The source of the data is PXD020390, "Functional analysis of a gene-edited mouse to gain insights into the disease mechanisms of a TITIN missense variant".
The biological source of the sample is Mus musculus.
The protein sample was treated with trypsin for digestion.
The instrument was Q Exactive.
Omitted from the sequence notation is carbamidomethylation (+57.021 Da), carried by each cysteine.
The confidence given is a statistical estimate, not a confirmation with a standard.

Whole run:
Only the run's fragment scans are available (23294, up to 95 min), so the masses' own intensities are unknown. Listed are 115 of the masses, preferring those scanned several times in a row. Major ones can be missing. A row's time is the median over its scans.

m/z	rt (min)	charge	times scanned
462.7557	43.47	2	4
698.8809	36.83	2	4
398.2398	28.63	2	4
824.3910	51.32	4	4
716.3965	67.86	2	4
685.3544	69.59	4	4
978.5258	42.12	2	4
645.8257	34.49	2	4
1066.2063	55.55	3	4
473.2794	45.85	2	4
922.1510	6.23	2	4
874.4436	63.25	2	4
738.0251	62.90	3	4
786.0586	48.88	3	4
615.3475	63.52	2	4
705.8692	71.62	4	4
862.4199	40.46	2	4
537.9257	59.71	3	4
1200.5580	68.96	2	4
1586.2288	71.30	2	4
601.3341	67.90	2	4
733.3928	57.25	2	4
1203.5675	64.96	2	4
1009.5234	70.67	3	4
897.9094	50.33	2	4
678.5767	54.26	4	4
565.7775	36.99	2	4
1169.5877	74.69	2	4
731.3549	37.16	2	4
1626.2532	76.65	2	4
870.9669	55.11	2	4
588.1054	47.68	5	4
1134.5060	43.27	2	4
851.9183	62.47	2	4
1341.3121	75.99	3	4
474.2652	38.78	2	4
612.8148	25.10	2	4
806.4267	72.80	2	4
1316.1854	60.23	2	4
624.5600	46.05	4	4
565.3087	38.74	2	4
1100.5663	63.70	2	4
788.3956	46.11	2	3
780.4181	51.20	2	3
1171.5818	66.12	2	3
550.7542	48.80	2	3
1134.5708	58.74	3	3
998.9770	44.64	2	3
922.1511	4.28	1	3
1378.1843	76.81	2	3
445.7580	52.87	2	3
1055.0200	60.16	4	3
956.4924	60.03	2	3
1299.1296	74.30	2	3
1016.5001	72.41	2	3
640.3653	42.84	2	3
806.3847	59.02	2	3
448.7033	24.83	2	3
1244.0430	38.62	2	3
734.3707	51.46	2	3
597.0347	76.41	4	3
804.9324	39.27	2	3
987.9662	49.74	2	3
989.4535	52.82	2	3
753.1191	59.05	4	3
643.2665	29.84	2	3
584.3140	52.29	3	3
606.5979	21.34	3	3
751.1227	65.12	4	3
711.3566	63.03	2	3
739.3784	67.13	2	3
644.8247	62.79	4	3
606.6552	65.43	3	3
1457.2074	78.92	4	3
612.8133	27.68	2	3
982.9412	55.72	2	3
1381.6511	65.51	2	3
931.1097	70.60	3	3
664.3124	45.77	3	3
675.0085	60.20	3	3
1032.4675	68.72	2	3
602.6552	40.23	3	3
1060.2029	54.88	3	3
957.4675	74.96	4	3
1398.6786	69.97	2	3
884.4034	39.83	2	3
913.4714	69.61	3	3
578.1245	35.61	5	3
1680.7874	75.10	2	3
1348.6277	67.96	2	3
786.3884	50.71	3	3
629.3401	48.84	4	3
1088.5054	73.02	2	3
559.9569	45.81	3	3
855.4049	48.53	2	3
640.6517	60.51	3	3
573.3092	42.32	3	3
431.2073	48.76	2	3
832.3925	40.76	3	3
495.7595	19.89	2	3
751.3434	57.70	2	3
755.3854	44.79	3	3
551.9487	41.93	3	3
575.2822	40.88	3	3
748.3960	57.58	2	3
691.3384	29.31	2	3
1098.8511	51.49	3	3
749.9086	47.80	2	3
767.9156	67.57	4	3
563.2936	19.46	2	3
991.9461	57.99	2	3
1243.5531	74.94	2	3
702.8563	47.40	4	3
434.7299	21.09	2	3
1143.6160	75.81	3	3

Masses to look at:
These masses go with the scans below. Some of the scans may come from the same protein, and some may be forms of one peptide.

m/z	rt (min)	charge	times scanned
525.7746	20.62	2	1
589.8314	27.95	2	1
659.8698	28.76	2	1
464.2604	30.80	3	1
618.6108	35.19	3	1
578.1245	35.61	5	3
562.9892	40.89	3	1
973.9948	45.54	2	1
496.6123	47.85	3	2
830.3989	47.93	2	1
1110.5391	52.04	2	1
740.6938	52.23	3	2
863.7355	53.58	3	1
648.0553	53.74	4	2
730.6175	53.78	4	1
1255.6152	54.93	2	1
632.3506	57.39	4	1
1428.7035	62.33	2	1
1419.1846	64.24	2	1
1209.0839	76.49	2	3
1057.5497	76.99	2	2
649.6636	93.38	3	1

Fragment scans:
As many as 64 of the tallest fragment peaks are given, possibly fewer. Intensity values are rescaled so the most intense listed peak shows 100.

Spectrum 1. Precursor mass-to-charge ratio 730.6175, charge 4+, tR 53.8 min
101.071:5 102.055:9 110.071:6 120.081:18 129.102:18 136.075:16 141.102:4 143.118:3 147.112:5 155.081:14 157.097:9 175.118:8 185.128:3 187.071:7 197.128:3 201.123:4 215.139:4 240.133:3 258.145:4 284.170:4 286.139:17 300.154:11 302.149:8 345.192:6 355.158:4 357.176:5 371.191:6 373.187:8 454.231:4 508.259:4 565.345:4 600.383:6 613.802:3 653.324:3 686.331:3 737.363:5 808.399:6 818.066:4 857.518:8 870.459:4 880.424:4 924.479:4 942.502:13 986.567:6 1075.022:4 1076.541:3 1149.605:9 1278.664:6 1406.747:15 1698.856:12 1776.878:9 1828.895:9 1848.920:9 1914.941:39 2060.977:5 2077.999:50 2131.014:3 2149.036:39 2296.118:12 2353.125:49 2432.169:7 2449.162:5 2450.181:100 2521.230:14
Peaks accounted for:
| m/z | ion |
|---|---|
| 175.12 | y1 |
| 600.38 | y5 |
| 857.52 | y7 |
| 986.57 | y8 |
| 1278.66 | y10 |
| 1406.75 | y11 |
| 1698.86 | y13 |
| 1914.94 | y15 |
| 2078.00 | y16 |
| 2149.04 | y17 |
| 1075.02 | y17++ |
| 2296.12 | y18 |
| 2353.13 | y19 |
| 2450.18 | y20 |
| 2521.23 | y21 |
| 157.10 | b2 |
| 286.14 | b3 |
| 2060.98 | y16-NH3 |
| 2131.01 | y17-H2O |
| 2432.17 | y20-H2O |
| 129.10 | a2 |
| 258.15 | a3 |
| 155.08 | internal PG |
| 185.13 | internal IA |
| 300.15 | internal GEI |
| 302.15 | internal PGF |
| 371.19 | internal GEIA |
| 373.19 | internal APGF |
| 101.07 | imm. Q |
| 102.06 | imm. E |
| 120.08 | imm. F |
| 136.08 | imm. Y |
Likeliest peptide: VGEIAPGFAYSEYEKEYEKEQALIR 99%
From: Titin (Ttn, A2ASS6)
Probably co-isolated: EGSVVVDLAAEAGGNFETTKPGELYVHK (4+, m/z 730.12): y1 147.11, b2 187.07, y2 284.17, b7 686.33, b9 870.46, y8 942.50, y16 1776.88

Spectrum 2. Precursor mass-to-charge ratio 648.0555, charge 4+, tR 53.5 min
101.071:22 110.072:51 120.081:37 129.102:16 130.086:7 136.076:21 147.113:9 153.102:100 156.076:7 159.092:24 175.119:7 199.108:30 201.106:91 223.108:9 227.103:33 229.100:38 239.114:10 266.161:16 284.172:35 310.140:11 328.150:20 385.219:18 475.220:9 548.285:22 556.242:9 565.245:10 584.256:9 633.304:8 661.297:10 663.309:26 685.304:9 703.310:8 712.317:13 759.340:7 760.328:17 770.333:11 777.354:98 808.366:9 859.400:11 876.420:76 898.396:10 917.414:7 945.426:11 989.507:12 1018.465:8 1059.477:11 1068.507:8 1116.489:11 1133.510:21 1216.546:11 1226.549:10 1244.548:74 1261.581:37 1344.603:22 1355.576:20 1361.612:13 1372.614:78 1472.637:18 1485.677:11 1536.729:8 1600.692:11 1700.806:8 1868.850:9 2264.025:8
Peaks accounted for:
| m/z | ion |
|---|---|
| 147.11 | y1 |
| 284.17 | y2 |
| 385.22 | y3 |
| 548.29 | y4 |
| 663.31 | y5 |
| 777.35 | y6 |
| 876.42 | y7 |
| 989.51 | y8 |
| 1700.81 | y14 |
| 2264.03 | y18 |
| 229.10 | b2 |
| 556.24 | b5 |
| 703.31 | b6 |
| 1472.64 | b12 |
| 1600.69 | b13 |
| 129.10 | y1-H2O |
| 130.09 | y1-NH3 |
| 266.16 | y2-H2O |
| 759.34 | y6-H2O |
| 760.33 | y6-NH3 |
| 859.40 | y7-NH3 |
| 1536.73 | y13-NH3 |
| 685.30 | b6-H2O |
| 201.11 | a2 |
| 199.11 | internal PE-CO |
| 227.10 | internal PE |
| 239.11 | internal TH |
| 310.14 | internal PET-H2O |
| 328.15 | internal PET |
| 475.22 | internal PETF |
| 661.30 | internal PETFW |
| 808.37 | internal PETFWF |
| 101.07 | imm. Q |
| 110.07 | imm. H |
| 120.08 | imm. F |
| 136.08 | imm. Y |
| 159.09 | imm. W |
Likeliest peptide: PMPETFWFHNGQQIVNDYTHK 99%
From: Titin (Ttn, A2ASS6)

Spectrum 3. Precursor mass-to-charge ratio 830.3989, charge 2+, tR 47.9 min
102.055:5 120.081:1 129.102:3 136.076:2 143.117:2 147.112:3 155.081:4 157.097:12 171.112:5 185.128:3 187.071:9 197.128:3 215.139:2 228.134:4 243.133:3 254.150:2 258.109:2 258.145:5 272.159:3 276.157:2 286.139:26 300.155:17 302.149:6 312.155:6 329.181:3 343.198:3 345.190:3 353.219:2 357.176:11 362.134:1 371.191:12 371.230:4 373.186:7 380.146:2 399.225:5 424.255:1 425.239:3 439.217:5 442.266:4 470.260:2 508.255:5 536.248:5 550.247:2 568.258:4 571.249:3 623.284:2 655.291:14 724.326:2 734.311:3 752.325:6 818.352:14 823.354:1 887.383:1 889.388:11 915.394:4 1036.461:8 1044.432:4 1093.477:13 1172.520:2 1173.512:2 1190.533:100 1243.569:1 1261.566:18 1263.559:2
Compared with scan 1, the neutral mass is about 1259.66 Da lighter. Shared peaks include that scan's b2 and b3. Moved by the same mass: that scan's y15 to 655.29 (y5 here), y16 to 818.35 (y6 here), y17 to 889.39 (y7 here), y18 to 1036.46 (y8 here), y19 to 1093.48 (y9 here).
Peaks accounted for:
| m/z | ion |
|---|---|
| 147.11 | y1 |
| 276.16 | y2 |
| 439.22 | y3 |
| 568.26 | y4 |
| 655.29 | y5 |
| 818.35 | y6 |
| 889.39 | y7 |
| 1036.46 | y8 |
| 1093.48 | y9 |
| 1190.53 | y10 |
| 1261.57 | y11 |
| 157.10 | b2 |
| 286.14 | b3 |
| 399.23 | b4 |
| 470.26 | b5 |
| 550.25 | y4-H2O |
| 1172.52 | y10-H2O |
| 1173.51 | y10-NH3 |
| 1243.57 | y11-H2O |
| 129.10 | a2 |
| 258.15 | a3 |
| 371.23 | a4 |
| 442.27 | a5 |
| 155.08 | internal PG |
| 185.13 | internal IA |
| 187.07 | internal GE |
| 215.14 | internal EI-CO |
| 243.13 | internal EI |
| 300.16 | internal GEI |
| 302.15 | internal PGF |
| 362.13 | internal YSE-H2O |
| 371.19 | internal GEIA |
| 373.19 | internal APGF |
| 380.15 | internal YSE |
| 536.25 | internal PGFAY |
| 623.28 | internal PGFAYS |
| 102.06 | imm. E |
| 120.08 | imm. F |
| 136.08 | imm. Y |
Likeliest peptide: VGEIAPGFAYSEYEK 99%
From: Titin (Ttn, A2ASS6)

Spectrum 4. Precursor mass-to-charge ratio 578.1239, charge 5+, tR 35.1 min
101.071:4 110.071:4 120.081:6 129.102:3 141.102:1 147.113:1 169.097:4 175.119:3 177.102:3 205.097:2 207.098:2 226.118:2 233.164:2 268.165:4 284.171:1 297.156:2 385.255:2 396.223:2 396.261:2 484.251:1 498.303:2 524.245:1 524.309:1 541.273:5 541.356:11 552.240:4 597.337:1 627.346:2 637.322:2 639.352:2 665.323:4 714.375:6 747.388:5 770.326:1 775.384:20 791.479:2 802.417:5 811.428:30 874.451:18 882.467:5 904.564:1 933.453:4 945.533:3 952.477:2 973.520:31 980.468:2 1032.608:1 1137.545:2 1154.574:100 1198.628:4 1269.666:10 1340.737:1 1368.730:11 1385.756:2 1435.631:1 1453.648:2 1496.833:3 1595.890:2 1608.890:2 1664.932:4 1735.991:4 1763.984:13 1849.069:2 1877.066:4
Peaks accounted for:
| m/z | ion |
|---|---|
| 147.11 | y1 |
| 498.30 | y4 |
| 627.35 | y5 |
| 714.38 | y6 |
| 811.43 | y7 |
| 882.47 | y8 |
| 541.27 | b5 |
| 775.38 | b7 |
| 874.45 | b8 |
| 973.52 | b9 |
| 1198.63 | b11 |
| 1269.67 | b12 |
| 1368.73 | b13 |
| 1496.83 | b14 |
| 1664.93 | b16 |
| 1763.98 | b17 |
| 1877.07 | b18 |
| 129.10 | y1-H2O |
| 524.25 | b5-NH3 |
| 747.39 | a7 |
| 1340.74 | a13 |
| 1735.99 | a17 |
| 1849.07 | a18 |
| 141.10 | internal PA-CO |
| 169.10 | internal PA |
| 226.12 | internal PQ |
| 268.17 | internal PAV |
| 297.16 | internal PQA |
| 396.22 | internal VPQA |
| 396.26 | internal AVKP |
| 552.24 | internal PSETH |
| 665.32 | internal PSETHI |
| 101.07 | imm. Q |
| 110.07 | imm. H |
Likeliest peptide: RPASEPHVVPQAVKPAVIQAPSETHIK 99%
From: Titin (Ttn, A2ASS6)

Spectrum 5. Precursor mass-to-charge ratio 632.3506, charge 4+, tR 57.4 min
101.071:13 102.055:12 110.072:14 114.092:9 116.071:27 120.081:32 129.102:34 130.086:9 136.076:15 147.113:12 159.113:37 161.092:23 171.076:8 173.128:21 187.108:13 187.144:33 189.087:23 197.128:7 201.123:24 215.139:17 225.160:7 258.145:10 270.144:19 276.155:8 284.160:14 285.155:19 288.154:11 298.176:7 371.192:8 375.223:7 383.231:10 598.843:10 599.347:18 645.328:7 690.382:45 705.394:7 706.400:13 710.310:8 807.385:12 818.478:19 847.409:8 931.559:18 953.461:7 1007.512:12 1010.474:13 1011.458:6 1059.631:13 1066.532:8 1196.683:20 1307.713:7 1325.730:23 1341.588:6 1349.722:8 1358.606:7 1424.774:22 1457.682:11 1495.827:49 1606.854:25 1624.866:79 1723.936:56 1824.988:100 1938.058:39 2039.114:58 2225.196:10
Peaks accounted for:
| m/z | ion |
|---|---|
| 147.11 | y1 |
| 276.16 | y2 |
| 375.22 | y3 |
| 690.38 | y6 |
| 818.48 | y7 |
| 931.56 | y8 |
| 1196.68 | y10 |
| 598.84 | y10++ |
| 1325.73 | y11 |
| 1495.83 | y13 |
| 1624.87 | y14 |
| 1723.94 | y15 |
| 1824.99 | y16 |
| 1938.06 | y17 |
| 2039.11 | y18 |
| 189.09 | b2 |
| 129.10 | y1-H2O |
| 130.09 | y1-NH3 |
| 258.15 | y2-H2O |
| 1307.71 | y11-H2O |
| 1606.85 | y14-H2O |
| 171.08 | b2-H2O |
| 284.16 | b3-H2O |
| 371.19 | b4-H2O |
| 161.09 | a2 |
| 159.11 | internal SV-CO |
| 173.13 | internal IS-CO |
| 187.11 | internal SV |
| 187.14 | internal TI-CO |
| 197.13 | internal TI-H2O |
| 201.12 | internal IS |
| 215.14 | internal TI |
| 270.14 | internal SVT-H2O |
| 288.15 | internal SVT |
| 101.07 | imm. Q |
| 102.06 | imm. E |
| 110.07 | imm. H |
| 120.08 | imm. F |
Likeliest peptide: STISVTLTVEAVEHQIKPAFVEK 99%
From: Titin (Ttn, A2ASS6)

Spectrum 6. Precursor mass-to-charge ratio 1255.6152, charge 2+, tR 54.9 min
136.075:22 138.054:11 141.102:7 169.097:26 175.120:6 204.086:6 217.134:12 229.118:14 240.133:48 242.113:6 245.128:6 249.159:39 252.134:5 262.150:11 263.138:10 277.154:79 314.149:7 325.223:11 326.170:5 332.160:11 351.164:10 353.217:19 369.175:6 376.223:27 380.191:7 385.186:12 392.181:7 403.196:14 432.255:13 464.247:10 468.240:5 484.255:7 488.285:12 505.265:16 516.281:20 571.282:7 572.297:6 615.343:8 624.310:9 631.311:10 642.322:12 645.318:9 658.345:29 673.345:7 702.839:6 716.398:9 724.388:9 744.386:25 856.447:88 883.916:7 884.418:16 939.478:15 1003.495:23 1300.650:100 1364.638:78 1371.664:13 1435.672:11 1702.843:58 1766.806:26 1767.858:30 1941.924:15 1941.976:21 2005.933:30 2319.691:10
Peaks accounted for:
| m/z | ion |
|---|---|
| 175.12 | y1 |
| 262.15 | y2 |
| 432.26 | y4 |
| 658.35 | y6 |
| 856.45 | y8 |
| 1003.50 | y9 |
| 1364.64 | y12 |
| 1435.67 | y13 |
| 1766.81 | y16 |
| 883.92 | y16++ |
| 2005.93 | y19 |
| 277.15 | b2 |
| 376.22 | b3 |
| 505.27 | b4 |
| 673.35 | b6 |
| 744.39 | b7 |
| 245.13 | y2-NH3 |
| 939.48 | y9-CH4SO |
| 1300.65 | y12-CH4SO |
| 1702.84 | y16-CH4SO |
| 249.16 | a2 |
| 716.40 | a7 |
| 141.10 | internal PA-CO |
| 169.10 | internal PA |
| 229.12 | internal VE |
| 240.13 | internal PAA |
| 263.14 | internal YV |
| 314.15 | internal PFS-H2O |
| 326.17 | internal VEP |
| 332.16 | internal PFS |
| 369.18 | internal EPAA |
| 392.18 | internal YVE |
| 403.20 | internal APFS |
| 484.26 | internal PAAPF |
| 571.28 | internal PAAPFS |
| 136.08 | imm. Y |
Likeliest peptide: LYVEPAAPFSAPTYM(ox)PTPEAVSR 99%
From: Titin (Ttn, A2ASS6)

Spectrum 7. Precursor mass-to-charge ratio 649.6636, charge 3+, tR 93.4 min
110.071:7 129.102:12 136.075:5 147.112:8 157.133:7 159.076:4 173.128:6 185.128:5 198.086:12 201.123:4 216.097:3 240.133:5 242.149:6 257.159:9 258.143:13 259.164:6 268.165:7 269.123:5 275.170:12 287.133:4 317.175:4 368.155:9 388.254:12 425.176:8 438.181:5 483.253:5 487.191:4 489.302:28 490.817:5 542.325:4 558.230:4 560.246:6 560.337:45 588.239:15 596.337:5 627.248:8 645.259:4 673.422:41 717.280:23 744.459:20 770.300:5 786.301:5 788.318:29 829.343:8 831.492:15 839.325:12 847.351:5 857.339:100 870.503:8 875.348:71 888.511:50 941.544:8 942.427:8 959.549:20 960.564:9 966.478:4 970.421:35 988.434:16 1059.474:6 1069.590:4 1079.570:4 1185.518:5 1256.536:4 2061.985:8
Peaks accounted for:
| m/z | ion |
|---|---|
| 147.11 | y1 |
| 275.17 | y2 |
| 388.25 | y3 |
| 489.30 | y4 |
| 560.34 | y5 |
| 673.42 | y6 |
| 744.46 | y7 |
| 831.49 | y8 |
| 888.51 | y9 |
| 959.55 | y10 |
| 368.16 | b3 |
| 425.18 | b4 |
| 588.24 | b5 |
| 717.28 | b6 |
| 788.32 | b7 |
| 875.35 | b8 |
| 438.18 | b8++ |
| 988.43 | b9 |
| 1059.47 | b10 |
| 129.10 | y1-H2O |
| 257.16 | y2-H2O |
| 258.14 | y2-NH3 |
| 542.33 | y5-H2O |
| 870.50 | y9-H2O |
| 941.54 | y10-H2O |
| 770.30 | b7-H2O |
| 857.34 | b8-H2O |
| 970.42 | b9-H2O |
| 1185.52 | b12-H2O |
| 560.25 | a5 |
| 847.35 | a8 |
| 157.13 | internal IA-CO |
| 159.08 | internal AS |
| 173.13 | internal SI-CO |
| 185.13 | internal IA |
| 198.09 | internal AGS-H2O |
| 201.12 | internal SI |
| 216.10 | internal AGS |
| 242.15 | internal LQ |
| 287.13 | internal AGSA |
| 487.19 | internal EHGY |
| 110.07 | imm. H |
| 136.08 | imm. Y |
Likeliest peptide: TEHGYEASIAGSAIATLQK 99%
From: Titin (Ttn, A2ASS6)

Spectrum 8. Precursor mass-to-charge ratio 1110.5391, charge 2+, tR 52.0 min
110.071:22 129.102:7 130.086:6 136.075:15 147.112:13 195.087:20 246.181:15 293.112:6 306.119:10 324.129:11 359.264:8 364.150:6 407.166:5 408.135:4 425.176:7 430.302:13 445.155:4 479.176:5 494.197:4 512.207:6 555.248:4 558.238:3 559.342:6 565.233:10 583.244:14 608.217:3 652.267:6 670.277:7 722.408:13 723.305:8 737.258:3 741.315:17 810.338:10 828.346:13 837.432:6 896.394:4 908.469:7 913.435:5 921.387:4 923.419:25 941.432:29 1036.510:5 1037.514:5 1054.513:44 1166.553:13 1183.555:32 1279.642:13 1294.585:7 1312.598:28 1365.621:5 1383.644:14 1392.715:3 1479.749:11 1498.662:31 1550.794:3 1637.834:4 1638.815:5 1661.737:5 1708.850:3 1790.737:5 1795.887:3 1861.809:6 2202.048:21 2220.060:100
Peaks accounted for:
| m/z | ion |
|---|---|
| 147.11 | y1 |
| 246.18 | y2 |
| 359.26 | y3 |
| 430.30 | y4 |
| 559.34 | y5 |
| 722.41 | y6 |
| 837.43 | y7 |
| 908.47 | y8 |
| 1037.51 | y9 |
| 1166.55 | y10 |
| 1279.64 | y11 |
| 1392.72 | y12 |
| 1479.75 | y13 |
| 1550.79 | y14 |
| 1637.83 | y15 |
| 1708.85 | y16 |
| 1795.89 | y17 |
| 195.09 | b2 |
| 324.13 | b3 |
| 425.18 | b4 |
| 512.21 | b5 |
| 583.24 | b6 |
| 670.28 | b7 |
| 741.32 | b8 |
| 828.35 | b9 |
| 941.43 | b10 |
| 1054.51 | b11 |
| 1183.56 | b12 |
| 1312.60 | b13 |
| 1383.64 | b14 |
| 1498.66 | b15 |
| 1661.74 | b16 |
| 1861.81 | b18 |
| 129.10 | y1-H2O |
| 130.09 | y1-NH3 |
| 306.12 | b3-H2O |
| 407.17 | b4-H2O |
| 494.20 | b5-H2O |
| 565.23 | b6-H2O |
| 652.27 | b7-H2O |
| 723.31 | b8-H2O |
| 810.34 | b9-H2O |
| 923.42 | b10-H2O |
| 1036.51 | b11-H2O |
| 1294.59 | b13-H2O |
| 1365.62 | b14-H2O |
| 555.25 | a6 |
| 913.44 | a10 |
| 2220.06 | precursor |
| 293.11 | internal YE |
| 364.15 | internal YEA |
| 445.16 | internal EEAD |
| 479.18 | internal EADY |
| 110.07 | imm. H |
| 136.08 | imm. Y |
Likeliest peptide: HGETSASASLLEEADYEALVK 99%
From: Titin (Ttn, A2ASS6)

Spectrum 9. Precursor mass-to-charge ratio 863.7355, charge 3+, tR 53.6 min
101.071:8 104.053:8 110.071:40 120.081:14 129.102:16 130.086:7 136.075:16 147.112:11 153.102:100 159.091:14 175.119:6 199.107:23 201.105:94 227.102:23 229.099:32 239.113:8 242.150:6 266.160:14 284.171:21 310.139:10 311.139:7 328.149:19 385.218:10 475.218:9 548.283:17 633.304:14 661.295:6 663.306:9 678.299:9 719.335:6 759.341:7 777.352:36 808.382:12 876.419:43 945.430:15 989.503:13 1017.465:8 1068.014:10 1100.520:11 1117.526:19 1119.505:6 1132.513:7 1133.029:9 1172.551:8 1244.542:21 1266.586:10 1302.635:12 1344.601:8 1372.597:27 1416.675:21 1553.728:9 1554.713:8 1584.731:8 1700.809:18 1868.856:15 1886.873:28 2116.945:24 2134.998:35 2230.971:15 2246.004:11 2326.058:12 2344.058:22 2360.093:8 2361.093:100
The same neutral mass as scan 2, in a different charge state and at about the same time. Recurring here: that scan's y2, y3, y4, y5, y6, y7, y8 and y14.
Peaks accounted for:
| m/z | ion |
|---|---|
| 147.11 | y1 |
| 284.17 | y2 |
| 385.22 | y3 |
| 548.28 | y4 |
| 663.31 | y5 |
| 777.35 | y6 |
| 876.42 | y7 |
| 989.50 | y8 |
| 1302.64 | y11 |
| 1416.68 | y12 |
| 1553.73 | y13 |
| 1700.81 | y14 |
| 1886.87 | y15 |
| 2135.00 | y17 |
| 1068.01 | y17++ |
| 1132.51 | y18++ |
| 2361.09 | y19 |
| 229.10 | b2 |
| 129.10 | y1-H2O |
| 130.09 | y1-NH3 |
| 266.16 | y2-H2O |
| 759.34 | y6-H2O |
| 1100.52 | y9-NH3 |
| 1868.86 | y15-H2O |
| 2246.00 | y18-H2O |
| 2344.06 | y19-NH3 |
| 1172.55 | y19-NH3++ |
| 201.11 | a2 |
| 199.11 | internal PE-CO |
| 227.10 | internal PE |
| 239.11 | internal TH |
| 242.15 | internal QI |
| 310.14 | internal PET-H2O |
| 328.15 | internal PET |
| 475.22 | internal PETF |
| 661.30 | internal PETFW |
| 101.07 | imm. Q |
| 104.05 | imm. M |
| 110.07 | imm. H |
| 120.08 | imm. F |
| 136.08 | imm. Y |
| 159.09 | imm. W |
Likeliest peptide: PMPETFWFHNGQQIVNDYTHK 98%
From: Titin (Ttn, A2ASS6)

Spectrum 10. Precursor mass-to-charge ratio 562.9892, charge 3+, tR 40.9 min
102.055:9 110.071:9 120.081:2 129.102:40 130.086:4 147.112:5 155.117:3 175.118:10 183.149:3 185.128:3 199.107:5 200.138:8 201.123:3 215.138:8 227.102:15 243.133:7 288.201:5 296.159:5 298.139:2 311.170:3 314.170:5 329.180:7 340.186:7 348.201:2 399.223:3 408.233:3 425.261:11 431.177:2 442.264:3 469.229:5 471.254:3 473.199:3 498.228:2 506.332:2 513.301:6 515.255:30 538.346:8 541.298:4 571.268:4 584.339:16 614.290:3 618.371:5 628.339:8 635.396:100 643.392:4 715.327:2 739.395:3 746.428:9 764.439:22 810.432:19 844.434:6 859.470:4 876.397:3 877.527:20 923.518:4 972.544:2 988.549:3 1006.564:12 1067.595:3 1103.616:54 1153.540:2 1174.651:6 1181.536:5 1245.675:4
Peaks accounted for:
| m/z | ion |
|---|---|
| 175.12 | y1 |
| 288.20 | y2 |
| 425.26 | y3 |
| 538.35 | y4 |
| 635.40 | y5 |
| 764.44 | y6 |
| 877.53 | y7 |
| 1006.56 | y8 |
| 1103.62 | y9 |
| 1174.65 | y10 |
| 200.14 | b2 |
| 329.18 | b3 |
| 442.26 | b4 |
| 513.30 | b5 |
| 584.34 | b6 |
| 810.43 | b8 |
| 923.52 | b9 |
| 408.23 | y3-NH3 |
| 618.37 | y5-NH3 |
| 746.43 | y6-H2O |
| 988.55 | y8-H2O |
| 311.17 | b3-H2O |
| 185.13 | internal IA |
| 199.11 | internal PE-CO |
| 215.14 | internal EI-CO |
| 227.10 | internal PE |
| 243.13 | internal EI |
| 296.16 | internal EIA-H2O |
| 298.14 | internal APE |
| 314.17 | internal EIA |
| 340.19 | internal PEL |
| 348.20 | internal PLH |
| 469.23 | internal PELE |
| 102.06 | imm. E |
| 110.07 | imm. H |
Likeliest peptide: AKEIAAPELEPLHLR 98%
From: Titin (Ttn, A2ASS6)
Probably co-isolated: NDKDIELSEHFLVK (3+, m/z 562.96): y1 147.11, b4 473.20, y4 506.33, y5 643.39, b6 715.33, y8 972.54, b10 1181.54

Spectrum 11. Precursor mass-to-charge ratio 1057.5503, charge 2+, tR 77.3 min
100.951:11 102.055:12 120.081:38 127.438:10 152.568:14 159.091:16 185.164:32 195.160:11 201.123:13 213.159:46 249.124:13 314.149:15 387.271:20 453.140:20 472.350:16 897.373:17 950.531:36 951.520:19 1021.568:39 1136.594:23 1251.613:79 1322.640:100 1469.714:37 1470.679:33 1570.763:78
Peaks accounted for:
| m/z | ion |
|---|---|
| 387.27 | y3 |
| 950.53 | y8 |
| 1021.57 | y9 |
| 1136.59 | y10 |
| 1251.61 | y11 |
| 1322.64 | y12 |
| 1469.71 | y13 |
| 1570.76 | y14 |
| 213.16 | b2 |
| 185.16 | a2 |
| 201.12 | internal IS |
| 249.12 | internal TF |
| 102.06 | imm. E |
| 120.08 | imm. F |
Likeliest peptide: LVISMTFADDAGEYTIVIR 99%
From: Titin (Ttn, A2ASS6)

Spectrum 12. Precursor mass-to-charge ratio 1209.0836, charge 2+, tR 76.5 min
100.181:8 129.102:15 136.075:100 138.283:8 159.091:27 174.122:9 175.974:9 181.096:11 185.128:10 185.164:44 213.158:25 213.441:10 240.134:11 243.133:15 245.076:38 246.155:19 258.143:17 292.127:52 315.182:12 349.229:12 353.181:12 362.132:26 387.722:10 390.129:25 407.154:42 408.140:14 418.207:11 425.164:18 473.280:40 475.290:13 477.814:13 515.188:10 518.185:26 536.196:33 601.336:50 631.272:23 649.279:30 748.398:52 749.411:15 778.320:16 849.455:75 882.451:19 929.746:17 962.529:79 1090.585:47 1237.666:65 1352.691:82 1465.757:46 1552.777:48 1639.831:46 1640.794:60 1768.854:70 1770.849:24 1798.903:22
Peaks accounted for:
| m/z | ion |
|---|---|
| 246.16 | y2 |
| 473.28 | y5 |
| 601.34 | y6 |
| 748.40 | y7 |
| 849.46 | y8 |
| 962.53 | y9 |
| 1090.59 | y10 |
| 1237.67 | y11 |
| 1352.69 | y12 |
| 1465.76 | y13 |
| 1552.78 | y14 |
| 1639.83 | y15 |
| 1768.85 | y16 |
| 245.08 | b2 |
| 408.14 | b3 |
| 536.20 | b4 |
| 649.28 | b5 |
| 778.32 | b6 |
| 390.13 | b3-H2O |
| 518.19 | b4-H2O |
| 631.27 | b5-H2O |
| 185.13 | internal IA |
| 243.13 | internal IE |
| 292.13 | internal YQ |
| 407.15 | internal DYQ |
| 136.08 | imm. Y |
Likeliest peptide: EDYQIESSIDFQITFQGGIAR 99%
From: Titin (Ttn, A2ASS6)

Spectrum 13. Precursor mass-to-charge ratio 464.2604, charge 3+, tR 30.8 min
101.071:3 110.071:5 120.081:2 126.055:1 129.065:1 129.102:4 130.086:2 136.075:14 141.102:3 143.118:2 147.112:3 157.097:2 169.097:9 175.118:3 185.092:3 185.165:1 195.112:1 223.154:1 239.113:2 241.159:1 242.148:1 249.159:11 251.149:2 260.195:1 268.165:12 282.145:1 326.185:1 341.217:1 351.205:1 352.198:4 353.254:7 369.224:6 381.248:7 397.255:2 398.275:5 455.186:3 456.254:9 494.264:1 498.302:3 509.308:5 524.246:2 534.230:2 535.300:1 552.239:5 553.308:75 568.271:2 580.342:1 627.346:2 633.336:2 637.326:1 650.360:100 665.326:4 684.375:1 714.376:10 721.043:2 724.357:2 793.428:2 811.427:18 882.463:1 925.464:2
Against scan 4, this peptide measures about 1495.82 Da lighter. The peaks in common include that scan's y1, y4, y5, y6, y7 and y8. Moved by the same mass: that scan's b17 to 268.17 (b3 here), b18 to 381.25 (b4 here).
Peaks accounted for:
| m/z | ion |
|---|---|
| 147.11 | y1 |
| 260.20 | y2 |
| 397.26 | y3 |
| 498.30 | y4 |
| 627.35 | y5 |
| 714.38 | y6 |
| 811.43 | y7 |
| 882.46 | y8 |
| 169.10 | b2 |
| 268.17 | b3 |
| 381.25 | b4 |
| 509.31 | b5 |
| 580.34 | b6 |
| 129.10 | y1-H2O |
| 130.09 | y1-NH3 |
| 553.31 | y10-H2O++ |
| 141.10 | a2 |
| 353.25 | a4 |
| 157.10 | internal PS-CO |
| 185.09 | internal PS |
| 223.15 | internal HI-CO |
| 239.11 | internal TH |
| 242.15 | internal IQ |
| 251.15 | internal HI |
| 341.22 | internal VIQ |
| 352.20 | internal THI |
| 455.19 | internal SETH |
| 552.24 | internal PSETH |
| 665.33 | internal PSETHI |
| 101.07 | imm. Q |
| 110.07 | imm. H |
Likeliest peptide: PAVIQAPSETHIK 99%
From: Titin (Ttn, A2ASS6)

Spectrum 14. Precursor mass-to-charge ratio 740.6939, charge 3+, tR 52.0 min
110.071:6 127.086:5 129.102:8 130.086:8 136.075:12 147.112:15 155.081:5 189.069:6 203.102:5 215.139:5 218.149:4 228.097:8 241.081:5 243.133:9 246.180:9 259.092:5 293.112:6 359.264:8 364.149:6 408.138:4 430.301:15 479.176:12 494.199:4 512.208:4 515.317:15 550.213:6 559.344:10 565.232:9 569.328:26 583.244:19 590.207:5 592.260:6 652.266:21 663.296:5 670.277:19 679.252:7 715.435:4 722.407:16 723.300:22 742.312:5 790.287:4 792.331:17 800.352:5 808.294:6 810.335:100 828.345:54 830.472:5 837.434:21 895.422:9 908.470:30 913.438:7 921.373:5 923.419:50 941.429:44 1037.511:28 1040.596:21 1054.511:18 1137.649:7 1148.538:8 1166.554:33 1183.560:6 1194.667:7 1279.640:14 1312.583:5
The same neutral mass as scan 8, at another charge and at about the same time. Shared peaks include that scan's y4, y5, y6, y7, y8, y9, y10 and y11.
Peaks accounted for:
| m/z | ion |
|---|---|
| 147.11 | y1 |
| 246.18 | y2 |
| 359.26 | y3 |
| 430.30 | y4 |
| 559.34 | y5 |
| 722.41 | y6 |
| 837.43 | y7 |
| 908.47 | y8 |
| 1037.51 | y9 |
| 1166.55 | y10 |
| 1279.64 | y11 |
| 512.21 | b5 |
| 583.24 | b6 |
| 670.28 | b7 |
| 828.35 | b9 |
| 941.43 | b10 |
| 1054.51 | b11 |
| 1183.56 | b12 |
| 129.10 | y1-H2O |
| 130.09 | y1-NH3 |
| 1148.54 | y10-H2O |
| 494.20 | b5-H2O |
| 565.23 | b6-H2O |
| 652.27 | b7-H2O |
| 723.30 | b8-H2O |
| 810.34 | b9-H2O |
| 923.42 | b10-H2O |
| 800.35 | a9 |
| 913.44 | a10 |
| 215.14 | internal LE-CO |
| 241.08 | internal EE-H2O |
| 243.13 | internal LE |
| 259.09 | internal EE |
| 293.11 | internal YE |
| 364.15 | internal YEA |
| 408.14 | internal DYE |
| 479.18 | internal EADY |
| 110.07 | imm. H |
| 136.08 | imm. Y |
Likeliest peptide: HGETSASASLLEEADYEALVK 99%
From: Titin (Ttn, A2ASS6)
Probably co-isolated: MGVGPPLDSIPTVAK (2+, m/z 741.40): b2 189.07, y2 218.15, y5 515.32, y7 715.44, y10 1040.60, y11 1137.65, y12 1194.67

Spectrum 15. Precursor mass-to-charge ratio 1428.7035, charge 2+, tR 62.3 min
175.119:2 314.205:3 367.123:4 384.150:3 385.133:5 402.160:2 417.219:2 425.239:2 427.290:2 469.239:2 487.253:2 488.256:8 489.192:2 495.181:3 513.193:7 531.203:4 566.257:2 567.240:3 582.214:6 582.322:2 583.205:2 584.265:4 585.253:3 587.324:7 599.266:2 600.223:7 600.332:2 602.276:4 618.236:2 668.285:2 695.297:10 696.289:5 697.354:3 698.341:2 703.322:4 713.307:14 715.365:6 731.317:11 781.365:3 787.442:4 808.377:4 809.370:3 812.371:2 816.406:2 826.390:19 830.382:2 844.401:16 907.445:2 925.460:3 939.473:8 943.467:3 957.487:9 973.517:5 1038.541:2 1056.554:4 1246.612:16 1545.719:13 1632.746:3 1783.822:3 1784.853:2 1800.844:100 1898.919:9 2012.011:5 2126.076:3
Peaks accounted for:
| m/z | ion |
|---|---|
| 175.12 | y1 |
| 417.22 | y3 |
| 488.26 | y4 |
| 587.32 | y5 |
| 787.44 | y7 |
| 973.52 | y8 |
| 1246.61 | y11 |
| 1545.72 | y14 |
| 1632.75 | y15 |
| 1800.84 | y17 |
| 2126.08 | y20 |
| 531.20 | b5 |
| 618.24 | b6 |
| 731.32 | b7 |
| 844.40 | b8 |
| 957.49 | b9 |
| 1056.55 | b10 |
| 1783.82 | y17-NH3 |
| 385.13 | b4-H2O |
| 513.19 | b5-H2O |
| 600.22 | b6-H2O |
| 713.31 | b7-H2O |
| 826.39 | b8-H2O |
| 939.47 | b9-H2O |
| 1038.54 | b10-H2O |
| 703.32 | a7 |
| 816.41 | a8 |
| 314.21 | internal SLI |
| 402.16 | internal DGTQ |
| 427.29 | internal SLII |
Likeliest peptide: EDGTQSLIIVPASPSDSGEWTVVAQNR 99%
From: Titin (Ttn, A2ASS6)

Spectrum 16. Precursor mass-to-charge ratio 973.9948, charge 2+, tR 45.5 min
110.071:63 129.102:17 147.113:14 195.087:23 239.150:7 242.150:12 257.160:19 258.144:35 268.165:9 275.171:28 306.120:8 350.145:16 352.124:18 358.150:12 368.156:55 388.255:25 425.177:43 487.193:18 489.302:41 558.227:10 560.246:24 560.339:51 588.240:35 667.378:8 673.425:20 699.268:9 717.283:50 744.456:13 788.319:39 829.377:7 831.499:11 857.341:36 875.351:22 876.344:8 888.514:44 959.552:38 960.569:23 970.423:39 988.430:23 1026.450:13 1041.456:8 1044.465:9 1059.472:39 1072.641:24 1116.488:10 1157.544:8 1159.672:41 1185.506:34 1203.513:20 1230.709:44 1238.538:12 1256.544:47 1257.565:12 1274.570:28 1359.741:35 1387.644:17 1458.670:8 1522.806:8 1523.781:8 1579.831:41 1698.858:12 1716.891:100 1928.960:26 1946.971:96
Same neutral mass as scan 7, at another charge, but 48 min earlier. Recurring here: scan 7's y3, y4, y5, y6, y7, y8, y9 and y10.
Peaks accounted for:
| m/z | ion |
|---|---|
| 147.11 | y1 |
| 275.17 | y2 |
| 388.26 | y3 |
| 489.30 | y4 |
| 560.34 | y5 |
| 673.43 | y6 |
| 744.46 | y7 |
| 831.50 | y8 |
| 888.51 | y9 |
| 959.55 | y10 |
| 1072.64 | y11 |
| 1159.67 | y12 |
| 1230.71 | y13 |
| 1359.74 | y14 |
| 1522.81 | y15 |
| 1579.83 | y16 |
| 1716.89 | y17 |
| 368.16 | b3 |
| 425.18 | b4 |
| 588.24 | b5 |
| 717.28 | b6 |
| 788.32 | b7 |
| 875.35 | b8 |
| 988.43 | b9 |
| 1059.47 | b10 |
| 1116.49 | b11 |
| 1274.57 | b13 |
| 1387.64 | b14 |
| 1458.67 | b15 |
| 129.10 | y1-H2O |
| 257.16 | y2-H2O |
| 258.14 | y2-NH3 |
| 350.15 | b3-H2O |
| 699.27 | b6-H2O |
| 857.34 | b8-H2O |
| 970.42 | b9-H2O |
| 1041.46 | b10-H2O |
| 1185.51 | b12-H2O |
| 1256.54 | b13-H2O |
| 560.25 | a5 |
| 1946.97 | precursor |
| 195.09 | internal HG |
| 242.15 | internal LQ |
| 358.15 | internal HGY |
| 487.19 | internal EHGY |
| 110.07 | imm. H |
Likeliest peptide: TEHGYEASIAGSAIATLQK 99%
From: Titin (Ttn, A2ASS6)

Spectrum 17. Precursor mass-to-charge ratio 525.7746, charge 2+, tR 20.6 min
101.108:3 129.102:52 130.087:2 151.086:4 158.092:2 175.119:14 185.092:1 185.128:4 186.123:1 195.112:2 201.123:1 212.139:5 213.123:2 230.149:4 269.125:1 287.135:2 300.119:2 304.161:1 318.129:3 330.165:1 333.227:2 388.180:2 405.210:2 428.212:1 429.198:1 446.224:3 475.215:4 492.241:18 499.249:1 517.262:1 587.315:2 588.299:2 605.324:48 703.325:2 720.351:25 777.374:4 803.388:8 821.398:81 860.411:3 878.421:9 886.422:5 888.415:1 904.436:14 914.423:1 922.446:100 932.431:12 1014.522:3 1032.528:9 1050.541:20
Peaks accounted for:
| m/z | ion |
|---|---|
| 175.12 | y1 |
| 304.16 | y2 |
| 405.21 | y3 |
| 492.24 | y4 |
| 605.32 | y5 |
| 720.35 | y6 |
| 821.40 | y7 |
| 922.45 | y8 |
| 230.15 | b2 |
| 446.22 | b4 |
| 158.09 | y1-NH3 |
| 287.14 | y2-NH3 |
| 388.18 | y3-NH3 |
| 475.22 | y4-NH3 |
| 587.32 | y5-H2O |
| 588.30 | y5-NH3 |
| 703.33 | y6-NH3 |
| 803.39 | y7-H2O |
| 904.44 | y8-H2O |
| 212.14 | b2-H2O |
| 213.12 | b2-NH3 |
| 428.21 | b4-H2O |
| 429.20 | b4-NH3 |
| 101.11 | a1 |
| 517.26 | precursor-NH3++ |
| 1050.54 | precursor |
| 201.12 | internal IS |
| 300.12 | internal TTD-H2O |
| 318.13 | internal TTD |
| 330.17 | internal TDI |
Likeliest peptide: KTTDISTER 99%
From: Titin (Ttn, A2ASS6)

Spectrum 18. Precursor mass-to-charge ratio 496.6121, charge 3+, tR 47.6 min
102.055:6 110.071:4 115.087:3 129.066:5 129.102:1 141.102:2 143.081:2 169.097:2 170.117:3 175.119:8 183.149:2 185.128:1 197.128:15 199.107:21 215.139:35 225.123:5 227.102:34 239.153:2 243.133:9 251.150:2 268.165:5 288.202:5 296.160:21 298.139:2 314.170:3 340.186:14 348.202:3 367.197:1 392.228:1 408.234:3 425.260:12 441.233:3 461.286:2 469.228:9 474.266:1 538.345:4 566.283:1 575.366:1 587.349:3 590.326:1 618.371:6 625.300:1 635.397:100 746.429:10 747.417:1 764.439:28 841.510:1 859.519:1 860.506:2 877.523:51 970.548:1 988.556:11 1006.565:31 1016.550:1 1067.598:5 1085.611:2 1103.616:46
Relative to scan 10, this peptide measures about 199.13 Da lighter. Recurring here: that scan's y2, y3, y4, y5, y6, y7, y8 and y9. Moved by the same mass: scan 10's b4 to 243.13 (b2 here), b5 to 314.17 (b3 here).
Peaks accounted for:
| m/z | ion |
|---|---|
| 175.12 | y1 |
| 288.20 | y2 |
| 425.26 | y3 |
| 538.35 | y4 |
| 635.40 | y5 |
| 764.44 | y6 |
| 877.52 | y7 |
| 1006.57 | y8 |
| 1103.62 | y9 |
| 243.13 | b2 |
| 314.17 | b3 |
| 408.23 | y3-NH3 |
| 618.37 | y5-NH3 |
| 746.43 | y6-H2O |
| 747.42 | y6-NH3 |
| 859.52 | y7-H2O |
| 988.56 | y8-H2O |
| 1085.61 | y9-H2O |
| 225.12 | b2-H2O |
| 296.16 | b3-H2O |
| 367.20 | b4-H2O |
| 102.06 | a1 |
| 215.14 | a2 |
| 115.09 | internal AA-CO |
| 141.10 | internal AP-CO |
| 143.08 | internal AA |
| 169.10 | internal AP |
| 185.13 | internal IA |
| 199.11 | internal PE-CO |
| 227.10 | internal PE |
| 251.15 | internal LH |
| 298.14 | internal APE |
| 340.19 | internal PEL |
| 348.20 | internal PLH |
| 461.29 | internal PLHL |
| 469.23 | internal PELE |
| 566.28 | internal PELEP |
| 110.07 | imm. H |
Likeliest peptide: EIAAPELEPLHLR 99%
From: Titin (Ttn, A2ASS6)

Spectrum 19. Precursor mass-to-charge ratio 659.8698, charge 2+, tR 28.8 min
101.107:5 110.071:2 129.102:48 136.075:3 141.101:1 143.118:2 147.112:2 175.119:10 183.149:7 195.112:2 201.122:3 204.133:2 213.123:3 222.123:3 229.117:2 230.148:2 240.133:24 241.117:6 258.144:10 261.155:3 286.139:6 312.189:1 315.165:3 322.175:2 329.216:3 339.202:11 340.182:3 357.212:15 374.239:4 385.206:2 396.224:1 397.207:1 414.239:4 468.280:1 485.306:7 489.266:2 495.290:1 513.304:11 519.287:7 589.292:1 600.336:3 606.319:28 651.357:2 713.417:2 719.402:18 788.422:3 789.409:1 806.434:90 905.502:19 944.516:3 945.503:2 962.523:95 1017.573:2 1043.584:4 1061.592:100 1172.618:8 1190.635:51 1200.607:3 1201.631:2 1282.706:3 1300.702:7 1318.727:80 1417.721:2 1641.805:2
Peaks accounted for:
| m/z | ion |
|---|---|
| 175.12 | y1 |
| 519.29 | y5 |
| 606.32 | y6 |
| 719.40 | y7 |
| 806.43 | y8 |
| 905.50 | y9 |
| 962.52 | y10 |
| 1061.59 | y11 |
| 1190.64 | y12 |
| 258.14 | b2 |
| 357.21 | b3 |
| 513.30 | b5 |
| 600.34 | b6 |
| 713.42 | b7 |
| 589.29 | y6-NH3 |
| 788.42 | y8-H2O |
| 789.41 | y8-NH3 |
| 945.50 | y10-NH3 |
| 1043.58 | y11-H2O |
| 1172.62 | y12-H2O |
| 240.13 | b2-H2O |
| 241.12 | b2-NH3 |
| 339.20 | b3-H2O |
| 340.18 | b3-NH3 |
| 396.22 | b4-H2O |
| 397.21 | b4-NH3 |
| 495.29 | b5-H2O |
| 101.11 | a1 |
| 230.15 | a2 |
| 329.22 | a3 |
| 485.31 | a5 |
| 651.36 | precursor-NH3++ |
| 1318.73 | precursor |
| 201.12 | internal SI |
| 229.12 | internal EV |
| 286.14 | internal EVG |
| 385.21 | internal EVGV |
Likeliest peptide: KEVGVSISGSTVR 99%
From: Titin (Ttn, A2ASS6)

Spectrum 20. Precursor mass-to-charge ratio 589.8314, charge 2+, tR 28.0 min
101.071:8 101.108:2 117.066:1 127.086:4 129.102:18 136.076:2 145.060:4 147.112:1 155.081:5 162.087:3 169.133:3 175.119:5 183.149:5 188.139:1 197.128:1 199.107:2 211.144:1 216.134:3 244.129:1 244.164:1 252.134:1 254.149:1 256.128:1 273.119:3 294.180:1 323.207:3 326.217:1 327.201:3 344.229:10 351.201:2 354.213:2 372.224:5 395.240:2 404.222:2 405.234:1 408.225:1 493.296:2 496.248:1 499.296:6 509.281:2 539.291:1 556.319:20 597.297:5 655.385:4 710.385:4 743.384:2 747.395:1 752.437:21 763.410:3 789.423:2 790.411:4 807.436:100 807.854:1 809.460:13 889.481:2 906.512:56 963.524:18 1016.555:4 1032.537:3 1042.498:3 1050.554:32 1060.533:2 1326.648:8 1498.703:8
Peaks accounted for:
| m/z | ion |
|---|---|
| 175.12 | y1 |
| 496.25 | y4 |
| 597.30 | y5 |
| 710.39 | y6 |
| 807.44 | y7 |
| 404.22 | y7++ |
| 963.52 | y9 |
| 1050.55 | y10 |
| 216.13 | b2 |
| 372.22 | b4 |
| 789.42 | y7-H2O |
| 790.41 | y7-NH3 |
| 889.48 | y8-NH3 |
| 1032.54 | y10-H2O |
| 199.11 | b2-NH3 |
| 256.13 | b3-NH3 |
| 354.21 | b4-H2O |
| 101.11 | a1 |
| 188.14 | a2 |
| 344.23 | a4 |
| 169.13 | internal VP-CO |
| 183.15 | internal PL-CO |
| 197.13 | internal VP |
| 211.14 | internal PL |
| 244.13 | internal SGV |
| 254.15 | internal GVP |
| 136.08 | imm. Y |
Likeliest peptide: KSGVPLTTGYR 99%
From: Titin (Ttn, A2ASS6)
Probably co-isolated: SGQPGPVGPAGVR (2+, m/z 589.81): b2 145.06, b3 273.12, y5 499.30, y6 556.32, y7 655.39, y8 752.44, y9 809.46, y10 906.51

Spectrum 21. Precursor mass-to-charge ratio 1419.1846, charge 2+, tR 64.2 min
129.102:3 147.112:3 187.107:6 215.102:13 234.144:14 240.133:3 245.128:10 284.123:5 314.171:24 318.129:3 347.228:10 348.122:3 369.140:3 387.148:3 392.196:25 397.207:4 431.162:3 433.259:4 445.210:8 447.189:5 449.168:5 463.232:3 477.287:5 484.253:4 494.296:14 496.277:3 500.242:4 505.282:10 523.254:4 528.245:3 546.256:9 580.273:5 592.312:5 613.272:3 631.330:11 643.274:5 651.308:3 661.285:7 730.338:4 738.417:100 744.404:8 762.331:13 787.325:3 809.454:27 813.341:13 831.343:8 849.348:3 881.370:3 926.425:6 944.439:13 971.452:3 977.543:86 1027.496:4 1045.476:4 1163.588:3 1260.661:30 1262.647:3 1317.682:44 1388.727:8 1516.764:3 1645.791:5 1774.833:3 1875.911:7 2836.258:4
Peaks accounted for:
| m/z | ion |
|---|---|
| 147.11 | y1 |
| 234.14 | y2 |
| 347.23 | y3 |
| 494.30 | y4 |
| 738.42 | y6 |
| 809.45 | y7 |
| 977.54 | y9 |
| 1260.66 | y12 |
| 1317.68 | y13 |
| 1388.73 | y14 |
| 1516.76 | y15 |
| 1875.91 | y18 |
| 215.10 | b2 |
| 314.17 | b3 |
| 445.21 | b4 |
| 546.26 | b5 |
| 661.29 | b6 |
| 762.33 | b7 |
| 129.10 | y1-H2O |
| 528.25 | b5-H2O |
| 643.27 | b6-H2O |
| 944.44 | b9-H2O |
| 1045.48 | b10-H2O |
| 187.11 | a2 |
| 240.13 | internal PAA |
| 245.13 | internal PF |
| 284.12 | internal PGE |
| 318.13 | internal TDT |
| 348.12 | internal MTD |
| 369.14 | internal EEQ-H2O |
| 387.15 | internal EEQ |
| 392.20 | internal PFF |
| 447.19 | internal VMTD |
| 449.17 | internal MTDT |
| 463.23 | internal APFF |
| 484.25 | internal PAAPF |
| 505.28 | internal PFFI |
| 592.31 | internal PFFIS |
Likeliest peptide: DVVMTDTSITEEQAGPGEPAAPFFISK 99%
From: Titin (Ttn, A2ASS6)

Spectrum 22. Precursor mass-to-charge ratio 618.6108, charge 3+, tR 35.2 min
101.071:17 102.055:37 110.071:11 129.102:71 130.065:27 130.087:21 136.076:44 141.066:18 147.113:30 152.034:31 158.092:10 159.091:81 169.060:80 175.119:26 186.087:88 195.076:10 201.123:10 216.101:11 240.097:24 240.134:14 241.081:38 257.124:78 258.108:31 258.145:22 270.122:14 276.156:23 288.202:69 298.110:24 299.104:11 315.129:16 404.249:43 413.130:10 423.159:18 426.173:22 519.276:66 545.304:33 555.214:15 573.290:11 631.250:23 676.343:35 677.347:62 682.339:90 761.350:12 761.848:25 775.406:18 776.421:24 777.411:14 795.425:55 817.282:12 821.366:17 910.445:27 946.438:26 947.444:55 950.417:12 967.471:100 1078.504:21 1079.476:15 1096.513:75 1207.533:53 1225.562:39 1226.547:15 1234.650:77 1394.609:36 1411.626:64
Peaks accounted for:
| m/z | ion |
|---|---|
| 147.11 | y1 |
| 276.16 | y2 |
| 404.25 | y3 |
| 519.28 | y4 |
| 682.34 | y5 |
| 795.43 | y6 |
| 910.45 | y7 |
| 967.47 | y8 |
| 1096.51 | y9 |
| 1225.56 | y10 |
| 1411.63 | y11 |
| 186.09 | b2 |
| 315.13 | b3 |
| 129.10 | y1-H2O |
| 130.09 | y1-NH3 |
| 258.15 | y2-H2O |
| 777.41 | y6-H2O |
| 1078.50 | y9-H2O |
| 1079.48 | y9-NH3 |
| 1207.53 | y10-H2O |
| 1394.61 | y11-NH3 |
| 761.35 | y12-H2O++ |
| 169.06 | b2-NH3 |
| 158.09 | a2 |
| 240.10 | internal QE-H2O |
| 258.11 | internal QE |
| 101.07 | imm. Q |
| 102.06 | imm. E |
| 136.08 | imm. Y |
| 159.09 | imm. W |
Likeliest peptide: GQEQWEEGDLYDKEK 99%
From: Titin (Ttn, A2ASS6)

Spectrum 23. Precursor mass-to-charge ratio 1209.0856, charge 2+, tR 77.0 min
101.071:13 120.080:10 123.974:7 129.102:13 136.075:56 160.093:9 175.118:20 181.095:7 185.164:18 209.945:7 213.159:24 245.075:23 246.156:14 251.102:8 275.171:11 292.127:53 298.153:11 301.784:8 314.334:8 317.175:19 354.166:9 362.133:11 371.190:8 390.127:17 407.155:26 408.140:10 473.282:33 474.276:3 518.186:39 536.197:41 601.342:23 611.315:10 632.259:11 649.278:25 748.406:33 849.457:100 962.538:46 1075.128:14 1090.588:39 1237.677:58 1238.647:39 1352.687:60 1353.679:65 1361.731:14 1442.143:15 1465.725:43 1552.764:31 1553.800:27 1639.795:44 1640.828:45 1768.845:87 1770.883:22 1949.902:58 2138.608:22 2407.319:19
Same precursor as scan 12. Recurring here: scan 12's y5, y6, y7, y8, y9, y10, y11 and y12.
Peaks accounted for:
| m/z | ion |
|---|---|
| 175.12 | y1 |
| 246.16 | y2 |
| 473.28 | y5 |
| 601.34 | y6 |
| 748.41 | y7 |
| 849.46 | y8 |
| 962.54 | y9 |
| 1090.59 | y10 |
| 1237.68 | y11 |
| 1352.69 | y12 |
| 245.08 | b2 |
| 408.14 | b3 |
| 536.20 | b4 |
| 649.28 | b5 |
| 390.13 | b3-H2O |
| 518.19 | b4-H2O |
| 632.26 | b5-NH3 |
| 292.13 | internal YQ |
| 371.19 | internal QIE |
| 407.16 | internal DYQ |
| 101.07 | imm. Q |
| 120.08 | imm. F |
| 136.08 | imm. Y |
| 1353.68 | y12 iso1 |
Likeliest peptide: EDYQIESSIDFQITFQGGIAR 99%
From: Titin (Ttn, A2ASS6)

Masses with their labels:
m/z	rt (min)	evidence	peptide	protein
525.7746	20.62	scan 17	KTTDISTER	Ttn
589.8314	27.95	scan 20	KSGVPLTTGYR	Ttn
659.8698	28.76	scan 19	KEVGVSISGSTVR	Ttn
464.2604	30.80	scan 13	PAVIQAPSETHIK	Ttn
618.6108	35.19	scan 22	GQEQWEEGDLYDKEK	Ttn
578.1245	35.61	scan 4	RPASEPHVVPQAVKPAVIQAPSETHIK	Ttn
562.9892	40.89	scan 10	AKEIAAPELEPLHLR	Ttn
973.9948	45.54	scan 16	TEHGYEASIAGSAIATLQK	Ttn
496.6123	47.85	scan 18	EIAAPELEPLHLR	Ttn
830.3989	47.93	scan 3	VGEIAPGFAYSEYEK	Ttn
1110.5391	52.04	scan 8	HGETSASASLLEEADYEALVK	Ttn
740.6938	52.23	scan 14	HGETSASASLLEEADYEALVK	Ttn
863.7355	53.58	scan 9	PMPETFWFHNGQQIVNDYTHK	Ttn
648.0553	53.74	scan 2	PMPETFWFHNGQQIVNDYTHK	Ttn
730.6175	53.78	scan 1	VGEIAPGFAYSEYEKEYEKEQALIR	Ttn
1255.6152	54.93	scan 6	LYVEPAAPFSAPTYM(ox)PTPEAVSR	Ttn
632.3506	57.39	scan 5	STISVTLTVEAVEHQIKPAFVEK	Ttn
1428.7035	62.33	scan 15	EDGTQSLIIVPASPSDSGEWTVVAQNR	Ttn
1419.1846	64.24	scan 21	DVVMTDTSITEEQAGPGEPAAPFFISK	Ttn
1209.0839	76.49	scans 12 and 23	EDYQIESSIDFQITFQGGIAR	Ttn
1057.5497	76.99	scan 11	LVISMTFADDAGEYTIVIR	Ttn
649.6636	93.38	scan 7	TEHGYEASIAGSAIATLQK	Ttn

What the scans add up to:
- Scans 1, 2, 3, 4, 5, 6, 7, 8, 9, 10, 11, 12, 13, 14, 15, 16, 17, 18, 19, 20, 21, 22 and 23: 19 peptides of Titin (Ttn, A2ASS6). These scans cover residues 753-779, 794-802, 827-845, 903-915, 982-1002, 1063-1089, 1119-1129, 1143-1161, 1164-1184, 1204-1228, 1381-1403, 1490-1510, 1515-1541, 1545-1567, 1675-1689 and 1691-1705 of its 35213 residues.